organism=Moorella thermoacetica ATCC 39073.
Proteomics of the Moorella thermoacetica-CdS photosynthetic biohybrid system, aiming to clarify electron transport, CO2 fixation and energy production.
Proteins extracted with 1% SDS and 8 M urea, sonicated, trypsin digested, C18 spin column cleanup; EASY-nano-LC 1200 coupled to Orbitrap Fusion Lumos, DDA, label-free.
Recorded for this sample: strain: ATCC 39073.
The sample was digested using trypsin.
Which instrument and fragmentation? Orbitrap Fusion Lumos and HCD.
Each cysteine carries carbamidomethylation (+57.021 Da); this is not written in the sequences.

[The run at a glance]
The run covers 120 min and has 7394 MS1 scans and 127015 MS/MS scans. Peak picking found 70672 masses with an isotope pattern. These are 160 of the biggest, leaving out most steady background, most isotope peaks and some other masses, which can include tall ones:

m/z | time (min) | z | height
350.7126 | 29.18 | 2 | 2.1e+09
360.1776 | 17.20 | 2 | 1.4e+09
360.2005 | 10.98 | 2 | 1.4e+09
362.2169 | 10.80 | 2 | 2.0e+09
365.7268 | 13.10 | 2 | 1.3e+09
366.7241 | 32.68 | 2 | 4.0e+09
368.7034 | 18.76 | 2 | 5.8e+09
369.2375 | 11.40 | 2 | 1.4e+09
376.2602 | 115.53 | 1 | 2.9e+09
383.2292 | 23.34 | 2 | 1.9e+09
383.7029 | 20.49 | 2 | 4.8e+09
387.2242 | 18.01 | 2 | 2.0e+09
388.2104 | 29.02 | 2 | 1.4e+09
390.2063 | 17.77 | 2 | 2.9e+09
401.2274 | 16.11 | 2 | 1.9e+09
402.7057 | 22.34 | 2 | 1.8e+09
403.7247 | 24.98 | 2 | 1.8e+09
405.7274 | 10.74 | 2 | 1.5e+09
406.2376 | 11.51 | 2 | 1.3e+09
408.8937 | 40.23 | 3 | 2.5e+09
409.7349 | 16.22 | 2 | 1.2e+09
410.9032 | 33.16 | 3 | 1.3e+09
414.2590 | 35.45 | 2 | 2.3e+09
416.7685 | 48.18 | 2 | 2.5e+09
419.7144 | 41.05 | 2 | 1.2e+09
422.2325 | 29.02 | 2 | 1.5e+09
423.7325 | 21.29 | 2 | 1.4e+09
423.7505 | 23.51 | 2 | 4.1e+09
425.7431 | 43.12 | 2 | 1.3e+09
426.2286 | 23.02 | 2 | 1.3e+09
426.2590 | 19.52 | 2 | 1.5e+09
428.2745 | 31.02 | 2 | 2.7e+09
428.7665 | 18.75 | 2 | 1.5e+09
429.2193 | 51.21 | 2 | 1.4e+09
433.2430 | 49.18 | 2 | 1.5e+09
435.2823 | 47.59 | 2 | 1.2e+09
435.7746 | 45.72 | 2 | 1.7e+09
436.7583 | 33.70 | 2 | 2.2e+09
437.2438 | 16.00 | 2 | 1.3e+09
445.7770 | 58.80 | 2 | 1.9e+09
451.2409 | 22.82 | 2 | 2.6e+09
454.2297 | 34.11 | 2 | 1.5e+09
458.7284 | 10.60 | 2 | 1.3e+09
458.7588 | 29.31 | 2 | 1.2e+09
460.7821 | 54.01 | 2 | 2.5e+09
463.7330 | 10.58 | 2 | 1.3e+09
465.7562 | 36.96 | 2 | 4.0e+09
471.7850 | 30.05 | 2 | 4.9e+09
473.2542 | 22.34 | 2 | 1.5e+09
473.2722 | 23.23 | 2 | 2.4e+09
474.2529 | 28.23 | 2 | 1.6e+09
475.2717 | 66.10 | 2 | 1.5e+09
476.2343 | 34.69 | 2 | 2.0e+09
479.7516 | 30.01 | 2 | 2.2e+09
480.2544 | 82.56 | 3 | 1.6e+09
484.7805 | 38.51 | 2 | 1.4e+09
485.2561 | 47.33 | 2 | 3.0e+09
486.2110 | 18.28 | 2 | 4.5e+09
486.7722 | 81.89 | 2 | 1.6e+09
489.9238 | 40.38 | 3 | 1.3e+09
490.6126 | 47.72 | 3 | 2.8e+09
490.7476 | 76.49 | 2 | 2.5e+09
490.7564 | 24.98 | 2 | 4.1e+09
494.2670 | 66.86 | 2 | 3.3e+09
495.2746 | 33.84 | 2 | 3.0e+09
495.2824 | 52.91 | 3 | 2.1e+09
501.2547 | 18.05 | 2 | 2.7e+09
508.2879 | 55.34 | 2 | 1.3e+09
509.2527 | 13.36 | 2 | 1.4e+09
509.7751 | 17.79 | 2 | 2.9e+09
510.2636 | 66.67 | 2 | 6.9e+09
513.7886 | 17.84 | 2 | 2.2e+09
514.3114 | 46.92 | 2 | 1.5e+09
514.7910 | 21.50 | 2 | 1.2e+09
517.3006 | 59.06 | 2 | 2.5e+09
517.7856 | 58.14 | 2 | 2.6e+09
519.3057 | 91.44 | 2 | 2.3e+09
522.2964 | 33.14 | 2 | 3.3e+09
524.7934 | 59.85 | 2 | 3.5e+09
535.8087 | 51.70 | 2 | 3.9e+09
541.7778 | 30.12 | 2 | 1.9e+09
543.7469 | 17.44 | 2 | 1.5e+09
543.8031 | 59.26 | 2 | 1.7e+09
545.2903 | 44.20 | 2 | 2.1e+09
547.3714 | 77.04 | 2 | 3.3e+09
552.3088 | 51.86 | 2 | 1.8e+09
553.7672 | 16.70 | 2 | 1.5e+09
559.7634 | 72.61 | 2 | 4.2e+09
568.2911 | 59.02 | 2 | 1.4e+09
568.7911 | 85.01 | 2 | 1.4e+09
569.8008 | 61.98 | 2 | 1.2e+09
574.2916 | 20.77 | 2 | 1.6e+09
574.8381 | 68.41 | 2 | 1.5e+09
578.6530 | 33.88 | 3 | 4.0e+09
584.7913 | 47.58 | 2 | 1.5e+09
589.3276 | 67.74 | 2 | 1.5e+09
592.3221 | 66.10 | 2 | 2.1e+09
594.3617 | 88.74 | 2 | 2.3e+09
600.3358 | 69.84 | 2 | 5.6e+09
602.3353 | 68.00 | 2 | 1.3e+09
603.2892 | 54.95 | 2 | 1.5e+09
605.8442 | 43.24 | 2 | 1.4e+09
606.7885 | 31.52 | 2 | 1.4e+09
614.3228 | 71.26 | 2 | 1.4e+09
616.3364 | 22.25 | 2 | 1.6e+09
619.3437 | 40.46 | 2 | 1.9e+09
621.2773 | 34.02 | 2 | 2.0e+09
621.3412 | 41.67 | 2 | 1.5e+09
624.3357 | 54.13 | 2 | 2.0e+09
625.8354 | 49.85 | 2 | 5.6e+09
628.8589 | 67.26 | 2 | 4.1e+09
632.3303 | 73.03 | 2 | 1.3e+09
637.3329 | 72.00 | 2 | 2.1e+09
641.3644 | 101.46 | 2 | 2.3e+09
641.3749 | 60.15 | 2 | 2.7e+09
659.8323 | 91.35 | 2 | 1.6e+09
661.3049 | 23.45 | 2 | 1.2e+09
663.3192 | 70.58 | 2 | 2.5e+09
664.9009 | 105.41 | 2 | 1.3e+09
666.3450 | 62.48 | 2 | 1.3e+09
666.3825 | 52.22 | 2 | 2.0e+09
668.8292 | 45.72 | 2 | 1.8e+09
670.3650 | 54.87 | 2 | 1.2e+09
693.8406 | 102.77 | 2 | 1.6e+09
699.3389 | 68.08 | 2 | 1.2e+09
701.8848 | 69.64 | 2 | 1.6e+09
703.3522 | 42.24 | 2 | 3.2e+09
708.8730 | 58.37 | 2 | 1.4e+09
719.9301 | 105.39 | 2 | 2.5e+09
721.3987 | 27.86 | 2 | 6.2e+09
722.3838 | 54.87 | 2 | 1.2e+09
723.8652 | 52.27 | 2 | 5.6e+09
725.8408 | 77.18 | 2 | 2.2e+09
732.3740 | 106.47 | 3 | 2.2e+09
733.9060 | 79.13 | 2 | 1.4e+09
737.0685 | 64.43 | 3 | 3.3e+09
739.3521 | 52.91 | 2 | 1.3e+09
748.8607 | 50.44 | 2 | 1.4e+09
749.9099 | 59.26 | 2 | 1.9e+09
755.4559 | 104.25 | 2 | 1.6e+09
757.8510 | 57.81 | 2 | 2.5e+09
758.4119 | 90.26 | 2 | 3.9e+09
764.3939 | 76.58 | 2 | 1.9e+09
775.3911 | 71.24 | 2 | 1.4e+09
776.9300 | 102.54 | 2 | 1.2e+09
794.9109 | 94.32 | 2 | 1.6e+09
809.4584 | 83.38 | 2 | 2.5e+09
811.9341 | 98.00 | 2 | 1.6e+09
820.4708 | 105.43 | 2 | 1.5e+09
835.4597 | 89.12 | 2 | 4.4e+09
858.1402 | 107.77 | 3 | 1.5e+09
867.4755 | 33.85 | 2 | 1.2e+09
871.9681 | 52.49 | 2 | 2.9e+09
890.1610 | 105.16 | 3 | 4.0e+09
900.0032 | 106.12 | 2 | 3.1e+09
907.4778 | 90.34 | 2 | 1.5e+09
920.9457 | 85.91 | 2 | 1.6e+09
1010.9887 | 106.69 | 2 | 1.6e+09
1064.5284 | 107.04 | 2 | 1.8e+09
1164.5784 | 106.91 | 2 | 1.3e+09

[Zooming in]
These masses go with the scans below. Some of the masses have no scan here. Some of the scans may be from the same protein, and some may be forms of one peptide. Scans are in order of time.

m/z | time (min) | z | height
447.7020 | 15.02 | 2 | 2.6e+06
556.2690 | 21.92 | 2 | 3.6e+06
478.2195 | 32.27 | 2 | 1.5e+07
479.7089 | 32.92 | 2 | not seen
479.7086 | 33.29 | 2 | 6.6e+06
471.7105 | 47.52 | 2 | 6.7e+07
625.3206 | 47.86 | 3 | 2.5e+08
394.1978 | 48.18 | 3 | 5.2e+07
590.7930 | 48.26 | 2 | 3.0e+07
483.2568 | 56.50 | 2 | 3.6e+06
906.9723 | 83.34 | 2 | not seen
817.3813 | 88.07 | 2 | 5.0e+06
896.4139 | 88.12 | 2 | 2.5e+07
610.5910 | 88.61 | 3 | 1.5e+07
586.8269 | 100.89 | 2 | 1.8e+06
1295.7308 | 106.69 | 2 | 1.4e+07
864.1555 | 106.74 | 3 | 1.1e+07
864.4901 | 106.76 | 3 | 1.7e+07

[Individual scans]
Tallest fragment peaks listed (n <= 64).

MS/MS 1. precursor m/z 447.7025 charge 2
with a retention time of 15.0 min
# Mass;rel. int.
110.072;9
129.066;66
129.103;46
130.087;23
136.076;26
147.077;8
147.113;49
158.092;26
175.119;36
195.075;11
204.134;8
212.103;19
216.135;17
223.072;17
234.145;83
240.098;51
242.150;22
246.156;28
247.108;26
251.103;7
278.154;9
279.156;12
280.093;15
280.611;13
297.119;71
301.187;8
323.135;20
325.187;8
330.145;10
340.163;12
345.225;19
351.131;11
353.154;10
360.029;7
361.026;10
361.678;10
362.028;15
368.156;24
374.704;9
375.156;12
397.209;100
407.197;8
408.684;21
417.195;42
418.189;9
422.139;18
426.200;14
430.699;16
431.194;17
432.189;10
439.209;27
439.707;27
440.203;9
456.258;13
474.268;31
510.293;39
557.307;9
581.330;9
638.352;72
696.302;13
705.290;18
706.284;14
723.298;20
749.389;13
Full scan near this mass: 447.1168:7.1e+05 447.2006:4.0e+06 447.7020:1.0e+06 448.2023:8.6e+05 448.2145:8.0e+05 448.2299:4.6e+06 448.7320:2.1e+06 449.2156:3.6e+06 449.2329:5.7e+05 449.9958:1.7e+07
Peptide call: unknown

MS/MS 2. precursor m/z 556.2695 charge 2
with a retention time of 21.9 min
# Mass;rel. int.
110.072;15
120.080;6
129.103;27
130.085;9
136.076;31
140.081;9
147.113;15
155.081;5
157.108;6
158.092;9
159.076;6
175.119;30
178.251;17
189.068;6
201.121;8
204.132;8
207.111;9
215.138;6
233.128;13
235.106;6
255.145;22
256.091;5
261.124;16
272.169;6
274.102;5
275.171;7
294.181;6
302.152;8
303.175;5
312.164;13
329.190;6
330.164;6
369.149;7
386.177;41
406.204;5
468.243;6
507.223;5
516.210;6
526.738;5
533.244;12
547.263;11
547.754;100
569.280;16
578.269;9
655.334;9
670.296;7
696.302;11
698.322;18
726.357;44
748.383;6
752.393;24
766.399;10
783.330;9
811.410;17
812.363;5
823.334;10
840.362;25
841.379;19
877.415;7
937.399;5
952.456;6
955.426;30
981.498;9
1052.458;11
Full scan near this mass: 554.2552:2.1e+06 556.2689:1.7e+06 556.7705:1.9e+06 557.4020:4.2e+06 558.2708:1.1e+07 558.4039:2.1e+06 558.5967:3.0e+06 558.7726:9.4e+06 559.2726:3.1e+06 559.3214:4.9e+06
Peptide call: RNDFYSGPR, probability 99%
Annotation:
F immonium	120.08
Y immonium	136.08
int GP	155.08
y1-H2O	157.11
y1-NH3	158.09
y1	175.12
y2-NH3	255.15
y2	272.17
y3-NH3	312.16
y3	329.19
b3-NH3	369.15
b3	386.18
b4-NH3	516.21
b4	533.24
precursor-H2O^2	547.26
precursor-NH3^2	547.75
b5	696.30
y6	726.36
b6	783.33
a7	812.36
b7-NH3	823.33
b7	840.36
y7	841.38
b8	937.40
y8	955.43

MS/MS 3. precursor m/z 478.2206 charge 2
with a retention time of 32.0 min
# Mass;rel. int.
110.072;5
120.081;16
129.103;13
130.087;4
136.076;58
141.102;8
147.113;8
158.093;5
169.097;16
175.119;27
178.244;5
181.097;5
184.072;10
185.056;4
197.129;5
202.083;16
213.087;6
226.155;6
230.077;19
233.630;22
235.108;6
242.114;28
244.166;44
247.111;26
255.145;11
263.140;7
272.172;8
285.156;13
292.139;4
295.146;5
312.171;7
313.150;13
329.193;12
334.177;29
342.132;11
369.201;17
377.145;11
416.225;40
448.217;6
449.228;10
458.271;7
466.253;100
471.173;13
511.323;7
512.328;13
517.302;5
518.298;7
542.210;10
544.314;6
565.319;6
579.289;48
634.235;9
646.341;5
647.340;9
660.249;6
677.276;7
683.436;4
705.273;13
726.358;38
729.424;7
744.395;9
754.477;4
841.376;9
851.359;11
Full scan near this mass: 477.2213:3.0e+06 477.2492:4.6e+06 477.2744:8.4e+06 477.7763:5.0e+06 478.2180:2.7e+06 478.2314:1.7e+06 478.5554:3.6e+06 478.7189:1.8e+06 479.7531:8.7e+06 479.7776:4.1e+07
Compared with scan 2, the neutral mass is about 156.10 Da lighter. Recurring here: scan 2's y1, y2, y3, y6 and y7. Shifted by that mass: scan 2's b3 to 230.08 (b2 here), b4 to 377.15 (b3 here).
Peptide call: NDFYSGPR, probability 90%
Annotation:
F immonium	120.08
Y immonium	136.08
y1-NH3	158.09
y1	175.12
a2	202.08
b2	230.08
int SGP	242.11
y2-NH3	255.15
y2	272.17
y3	329.19
b3	377.15
y4	416.23
y5	579.29
y6	726.36
y7	841.38
Probably mixed in: APDEEYYVPGHR, 3+, precursor 478.22. Ions: b2 169.10, y3 369.20, y4 466.25, b5 542.21, y5 565.32, b6 705.27

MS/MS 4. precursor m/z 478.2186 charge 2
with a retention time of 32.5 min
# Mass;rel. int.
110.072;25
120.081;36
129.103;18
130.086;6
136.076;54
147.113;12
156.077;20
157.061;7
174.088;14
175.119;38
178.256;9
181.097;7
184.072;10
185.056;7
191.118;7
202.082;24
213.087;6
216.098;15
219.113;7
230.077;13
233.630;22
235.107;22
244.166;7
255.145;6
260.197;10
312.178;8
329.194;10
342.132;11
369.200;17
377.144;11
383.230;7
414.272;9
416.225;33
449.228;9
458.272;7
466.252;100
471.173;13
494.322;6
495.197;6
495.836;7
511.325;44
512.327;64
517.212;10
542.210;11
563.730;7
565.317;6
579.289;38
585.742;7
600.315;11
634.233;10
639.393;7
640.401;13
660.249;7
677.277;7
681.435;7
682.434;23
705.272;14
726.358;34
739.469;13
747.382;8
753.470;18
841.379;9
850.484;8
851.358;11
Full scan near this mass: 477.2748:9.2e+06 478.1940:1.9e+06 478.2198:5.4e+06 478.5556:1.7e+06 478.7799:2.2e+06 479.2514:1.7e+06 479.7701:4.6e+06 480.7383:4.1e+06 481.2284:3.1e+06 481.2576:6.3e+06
Same precursor as scan 3. Shared peaks include that scan's b2, b3, y1, y3, y4, y5, y6 and y7.
Peptide call: NDFYSGPR, probability 99%
Annotation:
F immonium	120.08
Y immonium	136.08
y1	175.12
a2	202.08
b2	230.08
y2-NH3	255.15
y3	329.19
b3	377.14
y4	416.23
y5	579.29
y6	726.36
y7	841.38
Probably mixed in: APDEEYYVPGHR, 3+, precursor 478.22. Ions: y2 312.18, y3 369.20, y4 466.25, b5 542.21, y5 565.32, b6 705.27

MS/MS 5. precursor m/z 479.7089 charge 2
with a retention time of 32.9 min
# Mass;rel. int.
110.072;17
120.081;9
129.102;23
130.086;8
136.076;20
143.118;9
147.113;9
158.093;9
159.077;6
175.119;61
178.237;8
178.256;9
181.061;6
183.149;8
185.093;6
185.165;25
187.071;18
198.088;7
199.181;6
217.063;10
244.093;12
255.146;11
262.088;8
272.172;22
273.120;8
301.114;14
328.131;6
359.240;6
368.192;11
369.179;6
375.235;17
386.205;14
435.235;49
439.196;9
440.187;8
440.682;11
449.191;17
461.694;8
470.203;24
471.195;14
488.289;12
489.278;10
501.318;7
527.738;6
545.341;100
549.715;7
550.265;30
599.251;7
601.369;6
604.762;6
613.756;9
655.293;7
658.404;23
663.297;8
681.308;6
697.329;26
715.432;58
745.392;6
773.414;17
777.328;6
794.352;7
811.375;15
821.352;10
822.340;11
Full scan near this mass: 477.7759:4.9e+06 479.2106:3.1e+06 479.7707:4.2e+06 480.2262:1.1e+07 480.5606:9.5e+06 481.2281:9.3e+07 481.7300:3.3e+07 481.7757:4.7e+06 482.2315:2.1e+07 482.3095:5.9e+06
Peptide call: M[Oxidation]NFDYPR, probability 99%
Annotation:
F immonium	120.08
Y immonium	136.08
y1-NH3	158.09
y1	175.12
b2-CH4SO	198.09
y2-NH3	255.15
b2	262.09
y2	272.17
y3	435.24
precursor-NH3^2	471.20
y4	550.27
y5	697.33
y6-NH3	794.35
y6	811.38

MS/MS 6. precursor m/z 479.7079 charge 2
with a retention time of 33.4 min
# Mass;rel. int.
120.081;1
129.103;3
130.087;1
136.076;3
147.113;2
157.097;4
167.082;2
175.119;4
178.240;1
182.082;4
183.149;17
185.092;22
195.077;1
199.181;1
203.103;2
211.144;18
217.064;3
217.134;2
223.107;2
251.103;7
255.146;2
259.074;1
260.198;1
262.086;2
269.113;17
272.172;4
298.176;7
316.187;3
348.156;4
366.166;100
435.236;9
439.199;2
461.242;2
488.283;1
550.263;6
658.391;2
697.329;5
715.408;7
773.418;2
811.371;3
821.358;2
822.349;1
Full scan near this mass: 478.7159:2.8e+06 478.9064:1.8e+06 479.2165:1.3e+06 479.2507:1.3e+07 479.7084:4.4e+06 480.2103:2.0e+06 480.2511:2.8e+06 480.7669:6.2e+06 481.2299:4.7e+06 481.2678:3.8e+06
Same precursor as scan 5 and at about the same time. The peaks in common include that scan's b2, y1, y2, y3, y4, y5 and y6.
Peptide call: M[Oxidation]NFDYPR, probability 90%
Annotation:
F immonium	120.08
Y immonium	136.08
y1	175.12
y2-NH3	255.15
b2	262.09
y2	272.17
y3	435.24
y4	550.26
y5	697.33
y6	811.37

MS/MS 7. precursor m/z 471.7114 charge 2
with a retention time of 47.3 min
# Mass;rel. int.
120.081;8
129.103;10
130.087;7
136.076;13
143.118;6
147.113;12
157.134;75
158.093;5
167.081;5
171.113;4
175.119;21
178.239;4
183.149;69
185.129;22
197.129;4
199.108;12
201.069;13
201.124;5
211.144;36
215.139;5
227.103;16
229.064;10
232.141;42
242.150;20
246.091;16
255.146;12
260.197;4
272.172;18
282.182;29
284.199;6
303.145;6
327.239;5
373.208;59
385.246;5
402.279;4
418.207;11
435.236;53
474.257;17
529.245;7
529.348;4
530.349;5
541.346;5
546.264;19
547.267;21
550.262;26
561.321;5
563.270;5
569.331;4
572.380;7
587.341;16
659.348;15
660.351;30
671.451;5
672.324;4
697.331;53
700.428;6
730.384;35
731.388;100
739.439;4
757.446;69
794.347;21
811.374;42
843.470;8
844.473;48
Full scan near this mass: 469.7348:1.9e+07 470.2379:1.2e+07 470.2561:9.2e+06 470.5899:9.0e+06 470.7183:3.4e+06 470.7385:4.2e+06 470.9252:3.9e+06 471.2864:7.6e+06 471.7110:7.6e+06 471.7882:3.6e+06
Relative to scan 6, this peptide measures about 15.99 Da lighter. Recurring here: scan 6's y1, y2, y3, y4, y5 and y6. Moved by the same mass: scan 6's b2 to 246.09.
Peptide call: MNFDYPR, probability 99%
Annotation:
F immonium	120.08
Y immonium	136.08
y1-NH3	158.09
y1	175.12
b2-NH3	229.06
b2	246.09
y2-NH3	255.15
y2	272.17
y3-NH3	418.21
y3	435.24
y4	550.26
y5	697.33
y6-NH3	794.35
y6	811.37

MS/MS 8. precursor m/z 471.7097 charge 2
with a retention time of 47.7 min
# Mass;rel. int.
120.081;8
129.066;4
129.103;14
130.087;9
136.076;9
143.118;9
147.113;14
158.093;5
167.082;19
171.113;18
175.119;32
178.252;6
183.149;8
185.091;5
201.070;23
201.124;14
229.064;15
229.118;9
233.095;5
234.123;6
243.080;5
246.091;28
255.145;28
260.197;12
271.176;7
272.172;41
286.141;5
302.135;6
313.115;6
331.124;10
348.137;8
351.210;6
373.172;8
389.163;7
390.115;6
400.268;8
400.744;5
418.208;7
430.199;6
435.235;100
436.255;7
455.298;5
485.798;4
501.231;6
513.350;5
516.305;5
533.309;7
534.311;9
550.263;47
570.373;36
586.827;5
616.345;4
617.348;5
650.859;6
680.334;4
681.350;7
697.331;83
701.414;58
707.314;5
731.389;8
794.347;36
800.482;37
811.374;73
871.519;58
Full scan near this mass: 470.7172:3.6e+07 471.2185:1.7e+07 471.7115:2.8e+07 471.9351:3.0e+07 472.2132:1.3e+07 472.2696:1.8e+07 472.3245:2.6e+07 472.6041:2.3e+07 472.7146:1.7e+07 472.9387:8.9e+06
The same precursor as scan 7 and at about the same time. Recurring here: scan 7's b2, y1, y2, y3, y4, y5 and y6.
Peptide call: MNFDYPR, probability 99%
Annotation:
F immonium	120.08
Y immonium	136.08
y1-NH3	158.09
y1	175.12
b2-NH3	229.06
b2	246.09
y2-NH3	255.15
y2	272.17
y3-NH3	418.21
y3	435.24
y4	550.26
y5	697.33
y6-NH3	794.35
y6	811.37

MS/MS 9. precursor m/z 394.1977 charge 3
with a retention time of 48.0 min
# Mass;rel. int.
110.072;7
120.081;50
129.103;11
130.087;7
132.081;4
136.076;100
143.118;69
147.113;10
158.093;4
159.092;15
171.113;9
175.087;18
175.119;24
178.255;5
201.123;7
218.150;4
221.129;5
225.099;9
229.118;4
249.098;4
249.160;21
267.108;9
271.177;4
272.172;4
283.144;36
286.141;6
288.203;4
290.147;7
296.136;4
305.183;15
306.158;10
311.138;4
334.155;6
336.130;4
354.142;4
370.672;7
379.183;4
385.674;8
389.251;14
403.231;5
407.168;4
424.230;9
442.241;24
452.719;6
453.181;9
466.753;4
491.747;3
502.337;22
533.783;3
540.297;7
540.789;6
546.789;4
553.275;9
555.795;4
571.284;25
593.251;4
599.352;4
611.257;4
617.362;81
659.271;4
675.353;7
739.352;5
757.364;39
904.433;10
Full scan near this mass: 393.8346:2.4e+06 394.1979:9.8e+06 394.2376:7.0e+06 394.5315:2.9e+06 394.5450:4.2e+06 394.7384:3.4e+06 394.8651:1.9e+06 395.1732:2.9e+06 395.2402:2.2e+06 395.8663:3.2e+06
Peptide call: IYFWEHSAK, probability 99%
Annotation:
H immonium	110.07
F immonium	120.08
y1-H2O	129.10
y1-NH3	130.09
Y immonium	136.08
y1	147.11
W immonium	159.09
y2-NH3	201.12
y2	218.15
int HS	225.10
int EH-H2O	249.10
a2	249.16
int EH	267.11
int YF-CO	283.14
int HSA	296.14
y3	305.18
int YF	311.14
int FW	334.16
int EHS-H2O	336.13
int EHS	354.14
y6-NH3^2	370.67
y6^2	379.18
y4-H2O	424.23
y4	442.24
y7^2	452.72
y5-H2O	553.28
y5	571.28
b5	739.35
y6	757.36
y7	904.43

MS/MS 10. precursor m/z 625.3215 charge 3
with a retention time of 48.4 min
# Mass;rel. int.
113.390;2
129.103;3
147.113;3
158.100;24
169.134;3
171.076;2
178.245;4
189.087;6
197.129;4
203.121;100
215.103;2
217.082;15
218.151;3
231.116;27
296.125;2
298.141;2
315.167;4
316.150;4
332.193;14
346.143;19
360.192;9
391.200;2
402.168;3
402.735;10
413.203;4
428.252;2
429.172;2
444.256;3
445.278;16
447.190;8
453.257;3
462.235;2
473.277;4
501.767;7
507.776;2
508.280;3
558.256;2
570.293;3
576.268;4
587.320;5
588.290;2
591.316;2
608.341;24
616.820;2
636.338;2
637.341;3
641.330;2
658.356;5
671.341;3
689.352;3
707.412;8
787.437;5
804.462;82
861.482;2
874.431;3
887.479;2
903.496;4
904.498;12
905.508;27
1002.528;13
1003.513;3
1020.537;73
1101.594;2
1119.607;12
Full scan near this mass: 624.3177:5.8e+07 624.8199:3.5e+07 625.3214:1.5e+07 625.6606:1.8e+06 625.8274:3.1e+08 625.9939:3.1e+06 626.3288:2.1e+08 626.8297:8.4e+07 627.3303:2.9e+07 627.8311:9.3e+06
Peptide call: unknown
Several fragments fit a peptide of similar m/z: MVDTPVYLNAK, 2+, precursor 625.83. Ions: y1 147.11, y2 218.15, b2 231.12, y3 332.19, b3 346.14, y4 445.28, b4 447.19, y5 608.34, y6 707.41, y7 804.46, y8 905.51, y9 1020.54, y10 1119.61

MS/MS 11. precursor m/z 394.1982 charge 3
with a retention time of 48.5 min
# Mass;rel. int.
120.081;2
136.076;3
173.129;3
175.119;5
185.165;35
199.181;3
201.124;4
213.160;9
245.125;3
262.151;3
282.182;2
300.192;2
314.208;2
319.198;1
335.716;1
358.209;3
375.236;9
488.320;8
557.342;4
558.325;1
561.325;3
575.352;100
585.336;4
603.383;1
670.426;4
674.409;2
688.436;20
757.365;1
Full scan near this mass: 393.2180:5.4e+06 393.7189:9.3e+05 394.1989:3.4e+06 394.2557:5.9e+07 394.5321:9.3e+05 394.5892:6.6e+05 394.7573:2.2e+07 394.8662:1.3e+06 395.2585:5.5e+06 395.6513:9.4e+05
Peptide call: IYFWEHSAK, probability 60%
Annotation:
F immonium	120.08
Y immonium	136.08
y2-NH3	201.12
y6	757.37
Probably mixed in: VLSLLSR, 2+, precursor 394.26. Ions: y1 175.12, b2 213.16, y2 262.15, b3 300.19, y3 375.24, y4 488.32, y5 575.35, y6 688.44

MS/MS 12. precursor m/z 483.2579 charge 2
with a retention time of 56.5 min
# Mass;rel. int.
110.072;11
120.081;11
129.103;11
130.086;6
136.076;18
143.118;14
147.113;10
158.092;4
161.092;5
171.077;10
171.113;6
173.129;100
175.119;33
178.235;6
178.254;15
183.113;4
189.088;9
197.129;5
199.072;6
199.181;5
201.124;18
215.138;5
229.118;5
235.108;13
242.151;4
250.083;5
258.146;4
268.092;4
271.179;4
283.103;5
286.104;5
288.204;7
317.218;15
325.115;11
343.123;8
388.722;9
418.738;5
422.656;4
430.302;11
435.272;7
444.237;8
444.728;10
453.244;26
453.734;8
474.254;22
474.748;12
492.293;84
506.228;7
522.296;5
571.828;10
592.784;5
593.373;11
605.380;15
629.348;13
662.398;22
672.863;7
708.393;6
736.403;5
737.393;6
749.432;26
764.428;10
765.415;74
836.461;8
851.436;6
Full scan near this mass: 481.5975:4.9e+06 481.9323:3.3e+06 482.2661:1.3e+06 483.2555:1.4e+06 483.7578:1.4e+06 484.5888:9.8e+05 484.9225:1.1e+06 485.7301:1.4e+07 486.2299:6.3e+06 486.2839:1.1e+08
Peptide call: ESSGLGFLR, probability 99%
Annotation:
F immonium	120.08
y1-NH3	158.09
y1	175.12
a2	189.09
b2-H2O	199.07
int SGL	258.15
y2-NH3	271.18
b3-H2O	286.10
y2	288.20
b4-H2O	343.12
y8^2	418.74
y3	435.27
precursor-H2O^2	474.25
precursor-NH3^2	474.75
y4	492.29
y5	605.38
y6	662.40
y7	749.43
y8	836.46

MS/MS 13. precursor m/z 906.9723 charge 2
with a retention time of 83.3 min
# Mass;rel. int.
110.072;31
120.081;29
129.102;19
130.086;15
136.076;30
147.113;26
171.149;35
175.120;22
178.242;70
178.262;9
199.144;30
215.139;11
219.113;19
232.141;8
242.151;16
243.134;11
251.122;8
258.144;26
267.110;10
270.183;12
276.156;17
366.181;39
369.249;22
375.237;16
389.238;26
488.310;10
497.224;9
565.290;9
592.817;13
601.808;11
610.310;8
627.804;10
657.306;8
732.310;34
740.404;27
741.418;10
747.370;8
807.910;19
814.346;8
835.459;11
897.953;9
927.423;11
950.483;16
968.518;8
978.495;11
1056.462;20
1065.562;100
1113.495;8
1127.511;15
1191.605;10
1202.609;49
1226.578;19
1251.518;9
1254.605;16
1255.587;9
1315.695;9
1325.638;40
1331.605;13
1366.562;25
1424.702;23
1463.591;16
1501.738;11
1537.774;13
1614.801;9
Peptide call: none found

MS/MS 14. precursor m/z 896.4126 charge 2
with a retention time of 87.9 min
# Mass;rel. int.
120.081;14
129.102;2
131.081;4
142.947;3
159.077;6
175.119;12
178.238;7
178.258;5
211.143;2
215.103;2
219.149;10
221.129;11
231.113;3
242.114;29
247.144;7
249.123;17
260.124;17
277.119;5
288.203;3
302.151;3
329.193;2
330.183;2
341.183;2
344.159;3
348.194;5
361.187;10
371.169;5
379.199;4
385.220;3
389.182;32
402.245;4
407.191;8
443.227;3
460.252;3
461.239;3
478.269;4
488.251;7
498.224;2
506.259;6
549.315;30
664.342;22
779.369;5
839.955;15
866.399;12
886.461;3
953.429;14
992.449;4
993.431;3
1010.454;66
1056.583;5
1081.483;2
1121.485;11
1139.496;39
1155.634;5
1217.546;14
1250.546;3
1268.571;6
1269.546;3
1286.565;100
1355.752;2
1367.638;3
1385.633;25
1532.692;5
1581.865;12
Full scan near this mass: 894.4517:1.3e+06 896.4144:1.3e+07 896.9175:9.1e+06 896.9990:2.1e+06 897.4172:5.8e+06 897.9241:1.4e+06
Peptide call: SATFVFEGSSDDFNIR, probability 99%
Annotation:
F immonium	120.08
a2	131.08
b2	159.08
y1	175.12
int FV-CO	219.15
int TF-CO	221.13
int TF-H2O	231.11
b3-H2O	242.11
int FV	247.14
int TF	249.12
b3	260.12
int FE	277.12
y2	288.20
int TFV-H2O	330.18
int TFV	348.19
a4	379.20
y3-NH3	385.22
b4-H2O	389.18
y3	402.25
b4	407.19
a5	478.27
b5-H2O	488.25
b5	506.26
y4	549.32
y5	664.34
y6	779.37
y7	866.40
y8	953.43
y9-H2O	992.45
y9-NH3	993.43
y9	1010.45
y10-H2O	1121.49
y10	1139.50
y11-NH3	1269.55
y11	1286.57
y12	1385.63
y13	1532.69

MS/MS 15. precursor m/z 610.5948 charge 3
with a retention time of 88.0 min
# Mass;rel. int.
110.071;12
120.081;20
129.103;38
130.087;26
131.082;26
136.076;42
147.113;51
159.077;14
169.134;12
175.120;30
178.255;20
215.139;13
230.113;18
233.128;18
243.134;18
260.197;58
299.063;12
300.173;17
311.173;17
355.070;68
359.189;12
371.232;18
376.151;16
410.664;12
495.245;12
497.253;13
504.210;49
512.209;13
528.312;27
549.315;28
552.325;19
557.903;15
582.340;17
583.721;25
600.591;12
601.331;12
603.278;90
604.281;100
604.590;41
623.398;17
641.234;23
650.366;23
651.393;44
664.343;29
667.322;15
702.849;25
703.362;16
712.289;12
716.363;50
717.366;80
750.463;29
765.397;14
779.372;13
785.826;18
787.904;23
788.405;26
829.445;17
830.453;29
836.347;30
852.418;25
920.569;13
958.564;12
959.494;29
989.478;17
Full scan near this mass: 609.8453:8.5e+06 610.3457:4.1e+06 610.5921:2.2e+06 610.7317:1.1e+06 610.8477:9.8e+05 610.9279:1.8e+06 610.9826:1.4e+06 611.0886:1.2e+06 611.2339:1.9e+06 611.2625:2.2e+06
Peptide call: SATFVFEGSSDDFNIR with a calcium ion in place of two protons (+37.947 Da) (unlocalised), probability 40%
Annotation:
F immonium	120.08
a2	131.08
b2	159.08
y1	175.12
y4	549.32
y14^3	557.90
precursor-H2O^3	604.59
y5	664.34
y12^2	712.29
y6	779.37
y13^2	785.83
y14^2	836.35

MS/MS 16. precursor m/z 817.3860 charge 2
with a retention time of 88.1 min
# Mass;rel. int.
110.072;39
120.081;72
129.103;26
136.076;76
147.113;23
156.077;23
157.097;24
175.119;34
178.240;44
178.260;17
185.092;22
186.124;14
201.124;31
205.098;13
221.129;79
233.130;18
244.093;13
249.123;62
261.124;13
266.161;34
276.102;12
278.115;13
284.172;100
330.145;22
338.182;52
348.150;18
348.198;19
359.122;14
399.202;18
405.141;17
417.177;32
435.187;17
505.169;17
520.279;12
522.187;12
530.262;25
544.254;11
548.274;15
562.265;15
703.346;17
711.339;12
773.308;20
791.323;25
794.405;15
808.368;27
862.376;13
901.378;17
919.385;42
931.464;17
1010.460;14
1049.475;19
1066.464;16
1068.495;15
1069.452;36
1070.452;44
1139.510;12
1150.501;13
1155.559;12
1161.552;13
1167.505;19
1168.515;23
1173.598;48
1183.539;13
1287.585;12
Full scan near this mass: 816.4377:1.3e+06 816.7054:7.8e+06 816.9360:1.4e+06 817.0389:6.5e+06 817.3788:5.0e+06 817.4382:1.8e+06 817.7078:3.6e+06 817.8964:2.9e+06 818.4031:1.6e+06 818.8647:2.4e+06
Peptide call: TFVFEGSSDDFNIR, probability 40%
Annotation:
F immonium	120.08
y1	175.12
a2	221.13
b2	249.12
b3	348.20
precursor-H2O^2	808.37
y9	1010.46
y10	1139.51

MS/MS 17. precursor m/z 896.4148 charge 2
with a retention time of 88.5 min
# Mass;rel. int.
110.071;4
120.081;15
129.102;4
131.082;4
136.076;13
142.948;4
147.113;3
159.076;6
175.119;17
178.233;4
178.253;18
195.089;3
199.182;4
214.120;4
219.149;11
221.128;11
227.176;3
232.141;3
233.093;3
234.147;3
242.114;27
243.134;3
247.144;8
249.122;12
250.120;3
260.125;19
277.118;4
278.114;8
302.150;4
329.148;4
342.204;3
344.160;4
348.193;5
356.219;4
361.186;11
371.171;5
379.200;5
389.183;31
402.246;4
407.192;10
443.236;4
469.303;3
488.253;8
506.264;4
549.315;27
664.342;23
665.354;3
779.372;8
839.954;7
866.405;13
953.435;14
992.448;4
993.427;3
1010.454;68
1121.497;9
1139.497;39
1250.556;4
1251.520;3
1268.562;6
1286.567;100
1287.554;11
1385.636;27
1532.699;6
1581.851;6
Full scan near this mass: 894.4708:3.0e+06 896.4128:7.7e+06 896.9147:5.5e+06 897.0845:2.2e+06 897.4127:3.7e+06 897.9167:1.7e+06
Same precursor as scan 14. Recurring here: scan 14's y6, y7, y8, y9, y10, y11, y12 and y13.
Peptide call: SATFVFEGSSDDFNIR, probability 99%
Annotation:
F immonium	120.08
a2	131.08
b2	159.08
y1	175.12
int FV-CO	219.15
int TF-CO	221.13
b3-H2O	242.11
int FV	247.14
int TF	249.12
b3	260.13
int FE	277.12
int TFV	348.19
a4	379.20
b4-H2O	389.18
y3	402.25
b4	407.19
b5-H2O	488.25
b5	506.26
y4	549.32
y5	664.34
y6	779.37
y7	866.41
y8	953.44
y9-H2O	992.45
y9-NH3	993.43
y9	1010.45
y10-H2O	1121.50
y10	1139.50
y11-H2O	1268.56
y11	1286.57
y12	1385.64
y13	1532.70

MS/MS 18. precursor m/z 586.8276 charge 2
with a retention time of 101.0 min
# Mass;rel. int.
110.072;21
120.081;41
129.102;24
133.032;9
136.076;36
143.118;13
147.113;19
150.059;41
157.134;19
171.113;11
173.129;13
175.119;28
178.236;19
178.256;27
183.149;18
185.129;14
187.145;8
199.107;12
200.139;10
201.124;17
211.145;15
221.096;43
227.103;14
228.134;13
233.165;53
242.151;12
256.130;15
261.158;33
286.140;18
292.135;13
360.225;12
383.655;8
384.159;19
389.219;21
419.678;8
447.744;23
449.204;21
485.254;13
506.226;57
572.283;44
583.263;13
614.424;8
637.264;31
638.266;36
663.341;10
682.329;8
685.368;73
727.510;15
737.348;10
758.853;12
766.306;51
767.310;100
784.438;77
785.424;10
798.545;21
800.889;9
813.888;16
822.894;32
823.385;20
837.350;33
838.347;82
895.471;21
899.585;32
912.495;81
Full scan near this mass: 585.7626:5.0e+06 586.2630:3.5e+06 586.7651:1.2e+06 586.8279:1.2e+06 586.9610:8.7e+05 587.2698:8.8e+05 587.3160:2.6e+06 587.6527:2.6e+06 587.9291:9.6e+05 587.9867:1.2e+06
Peptide call: FLQVLSYFR, probability 99%
Annotation:
F immonium	120.08
Y immonium	136.08
y1	175.12
a2	233.17
b2	261.16
b3	389.22
y7-H2O^2	447.74
y3	485.25
y4	572.28
y5	685.37
y6	784.44
y7-NH3	895.47
y7	912.50

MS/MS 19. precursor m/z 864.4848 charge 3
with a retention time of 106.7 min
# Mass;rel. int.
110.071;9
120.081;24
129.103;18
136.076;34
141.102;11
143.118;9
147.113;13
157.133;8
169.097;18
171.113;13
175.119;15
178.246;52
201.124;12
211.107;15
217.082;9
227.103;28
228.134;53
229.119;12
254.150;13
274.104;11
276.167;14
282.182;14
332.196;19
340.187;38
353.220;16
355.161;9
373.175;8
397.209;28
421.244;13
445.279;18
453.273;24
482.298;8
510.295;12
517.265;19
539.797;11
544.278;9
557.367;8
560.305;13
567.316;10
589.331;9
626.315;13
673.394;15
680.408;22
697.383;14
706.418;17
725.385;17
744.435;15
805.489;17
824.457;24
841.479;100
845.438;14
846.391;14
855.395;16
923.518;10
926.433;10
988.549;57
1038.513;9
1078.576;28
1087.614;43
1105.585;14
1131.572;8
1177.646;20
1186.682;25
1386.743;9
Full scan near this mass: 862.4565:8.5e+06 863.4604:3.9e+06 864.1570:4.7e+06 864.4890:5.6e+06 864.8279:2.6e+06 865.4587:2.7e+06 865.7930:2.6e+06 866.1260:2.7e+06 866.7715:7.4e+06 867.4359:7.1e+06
Peptide call: VQPEILPGVVSEGVVVFPALDINAK picked at isotope +1, probability 90%
Annotation:
F immonium	120.08
y1-H2O	129.10
int PA-CO	141.10
y1	147.11
int PA	169.10
y2-NH3	201.12
b2-NH3	211.11
int SE	217.08
int PE	227.10
b2	228.13
int LD	229.12
int PGV	254.15
int SEG	274.10
int PAL	282.18
y3	332.20
int PEI	340.19
int PGVV	353.22
int QPE	355.16
int VSEG	373.18
int PALD	397.21
y8^2	421.24
y4	445.28
int PEIL	453.27
int PALDI	510.30
y5	560.31
b5	567.32
y6	673.39
b6	680.41
y7	744.44
y8-NH3	824.46
y8	841.48
y9	988.55
y10	1087.61
y11	1186.68

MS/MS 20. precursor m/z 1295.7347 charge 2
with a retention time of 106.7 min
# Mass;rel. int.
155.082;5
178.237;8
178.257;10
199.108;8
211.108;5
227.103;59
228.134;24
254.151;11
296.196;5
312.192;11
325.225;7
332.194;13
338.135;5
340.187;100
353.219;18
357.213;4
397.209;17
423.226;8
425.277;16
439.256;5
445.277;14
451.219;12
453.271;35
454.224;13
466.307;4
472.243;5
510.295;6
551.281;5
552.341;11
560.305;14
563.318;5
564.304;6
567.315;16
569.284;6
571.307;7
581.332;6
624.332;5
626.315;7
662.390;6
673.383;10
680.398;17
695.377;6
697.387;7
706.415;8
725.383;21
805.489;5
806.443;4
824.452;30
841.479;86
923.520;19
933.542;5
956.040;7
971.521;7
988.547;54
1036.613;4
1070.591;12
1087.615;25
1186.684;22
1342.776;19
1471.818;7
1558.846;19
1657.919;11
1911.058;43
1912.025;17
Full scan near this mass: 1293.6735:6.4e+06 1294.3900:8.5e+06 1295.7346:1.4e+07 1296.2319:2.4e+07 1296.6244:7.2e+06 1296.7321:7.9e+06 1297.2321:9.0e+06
Peptide call: VQPEILPGVVSEGVVVFPALDINAK, probability 99%
Annotation:
int PG	155.08
int PE-CO	199.11
b2-NH3	211.11
int PE	227.10
b2	228.13
int PGV	254.15
y3	332.19
int PEI	340.19
int PGVV	353.22
int PALD	397.21
y4	445.28
int PEIL	453.27
int PALDI	510.30
y5	560.31
b5	567.32
int PALDIN	624.33
b6-H2O	662.39
y6	673.38
b6	680.40
y8-NH3	824.45
y8	841.48
b9	933.54
y19^2	956.04
y9-NH3	971.52
y9	988.55
y10-NH3	1070.59
y10	1087.62
y11	1186.68
y13	1342.78
y14	1471.82
y15	1558.85
y16	1657.92
y19	1911.06

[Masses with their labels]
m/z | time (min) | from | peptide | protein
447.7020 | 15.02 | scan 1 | unlabelled | -
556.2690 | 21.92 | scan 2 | RNDFYSGPR | Uncharacterized protein (Q2RLI6)
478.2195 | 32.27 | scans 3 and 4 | NDFYSGPR | Uncharacterized protein (Q2RLI6)
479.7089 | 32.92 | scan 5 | M[Oxidation]NFDYPR | DUF4352 domain-containing protein (Q2RL73)
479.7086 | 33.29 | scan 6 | M[Oxidation]NFDYPR | DUF4352 domain-containing protein (Q2RL73)
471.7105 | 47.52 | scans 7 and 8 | MNFDYPR | DUF4352 domain-containing protein (Q2RL73)
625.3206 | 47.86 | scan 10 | unlabelled | -
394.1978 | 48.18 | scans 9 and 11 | IYFWEHSAK | DUF4352 domain-containing protein (Q2RL73)
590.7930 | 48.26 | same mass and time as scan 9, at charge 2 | IYFWEHSAK | DUF4352 domain-containing protein (Q2RL73)
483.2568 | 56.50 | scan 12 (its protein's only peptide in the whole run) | ESSGLGFLR | Uncharacterized protein (Q2RLK0) (rests on one peptide)
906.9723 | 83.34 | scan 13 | unlabelled | -
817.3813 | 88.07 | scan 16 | TFVFEGSSDDFNIR (only a guess) | DUF4352 domain-containing protein (Q2RL73), if the peptide is right
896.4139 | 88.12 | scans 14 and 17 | SATFVFEGSSDDFNIR | DUF4352 domain-containing protein (Q2RL73)
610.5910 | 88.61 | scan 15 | SATFVFEGSSDDFNIR plus a calcium ion in place of two protons (+37.947 Da), site not determined (only a guess) | DUF4352 domain-containing protein (Q2RL73), if the peptide is right
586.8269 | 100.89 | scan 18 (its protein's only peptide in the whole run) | FLQVLSYFR | Uncharacterized protein (Q2RLP2) (rests on one peptide)
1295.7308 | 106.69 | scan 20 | VQPEILPGVVSEGVVVFPALDINAK | DUF4352 domain-containing protein (Q2RL73)
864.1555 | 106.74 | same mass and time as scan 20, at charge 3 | VQPEILPGVVSEGVVVFPALDINAK | DUF4352 domain-containing protein (Q2RL73)
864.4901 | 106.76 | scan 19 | VQPEILPGVVSEGVVVFPALDINAK picked at isotope +1 | DUF4352 domain-containing protein (Q2RL73)

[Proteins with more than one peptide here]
- Scans 2, 3 and 4: 2 peptides of Uncharacterized protein (Moth_0369, Q2RLI6). These scans cover residues 57-65 of its 106 residues.
- Scans 5, 6, 7, 8, 9, 14, 17, 19 and 20: 4 peptides of DUF4352 domain-containing protein (Moth_0486, Q2RL73). These scans cover residues 194-202 and 214-261 of its 271 residues. Scans 11, 15 and 16 may belong here too.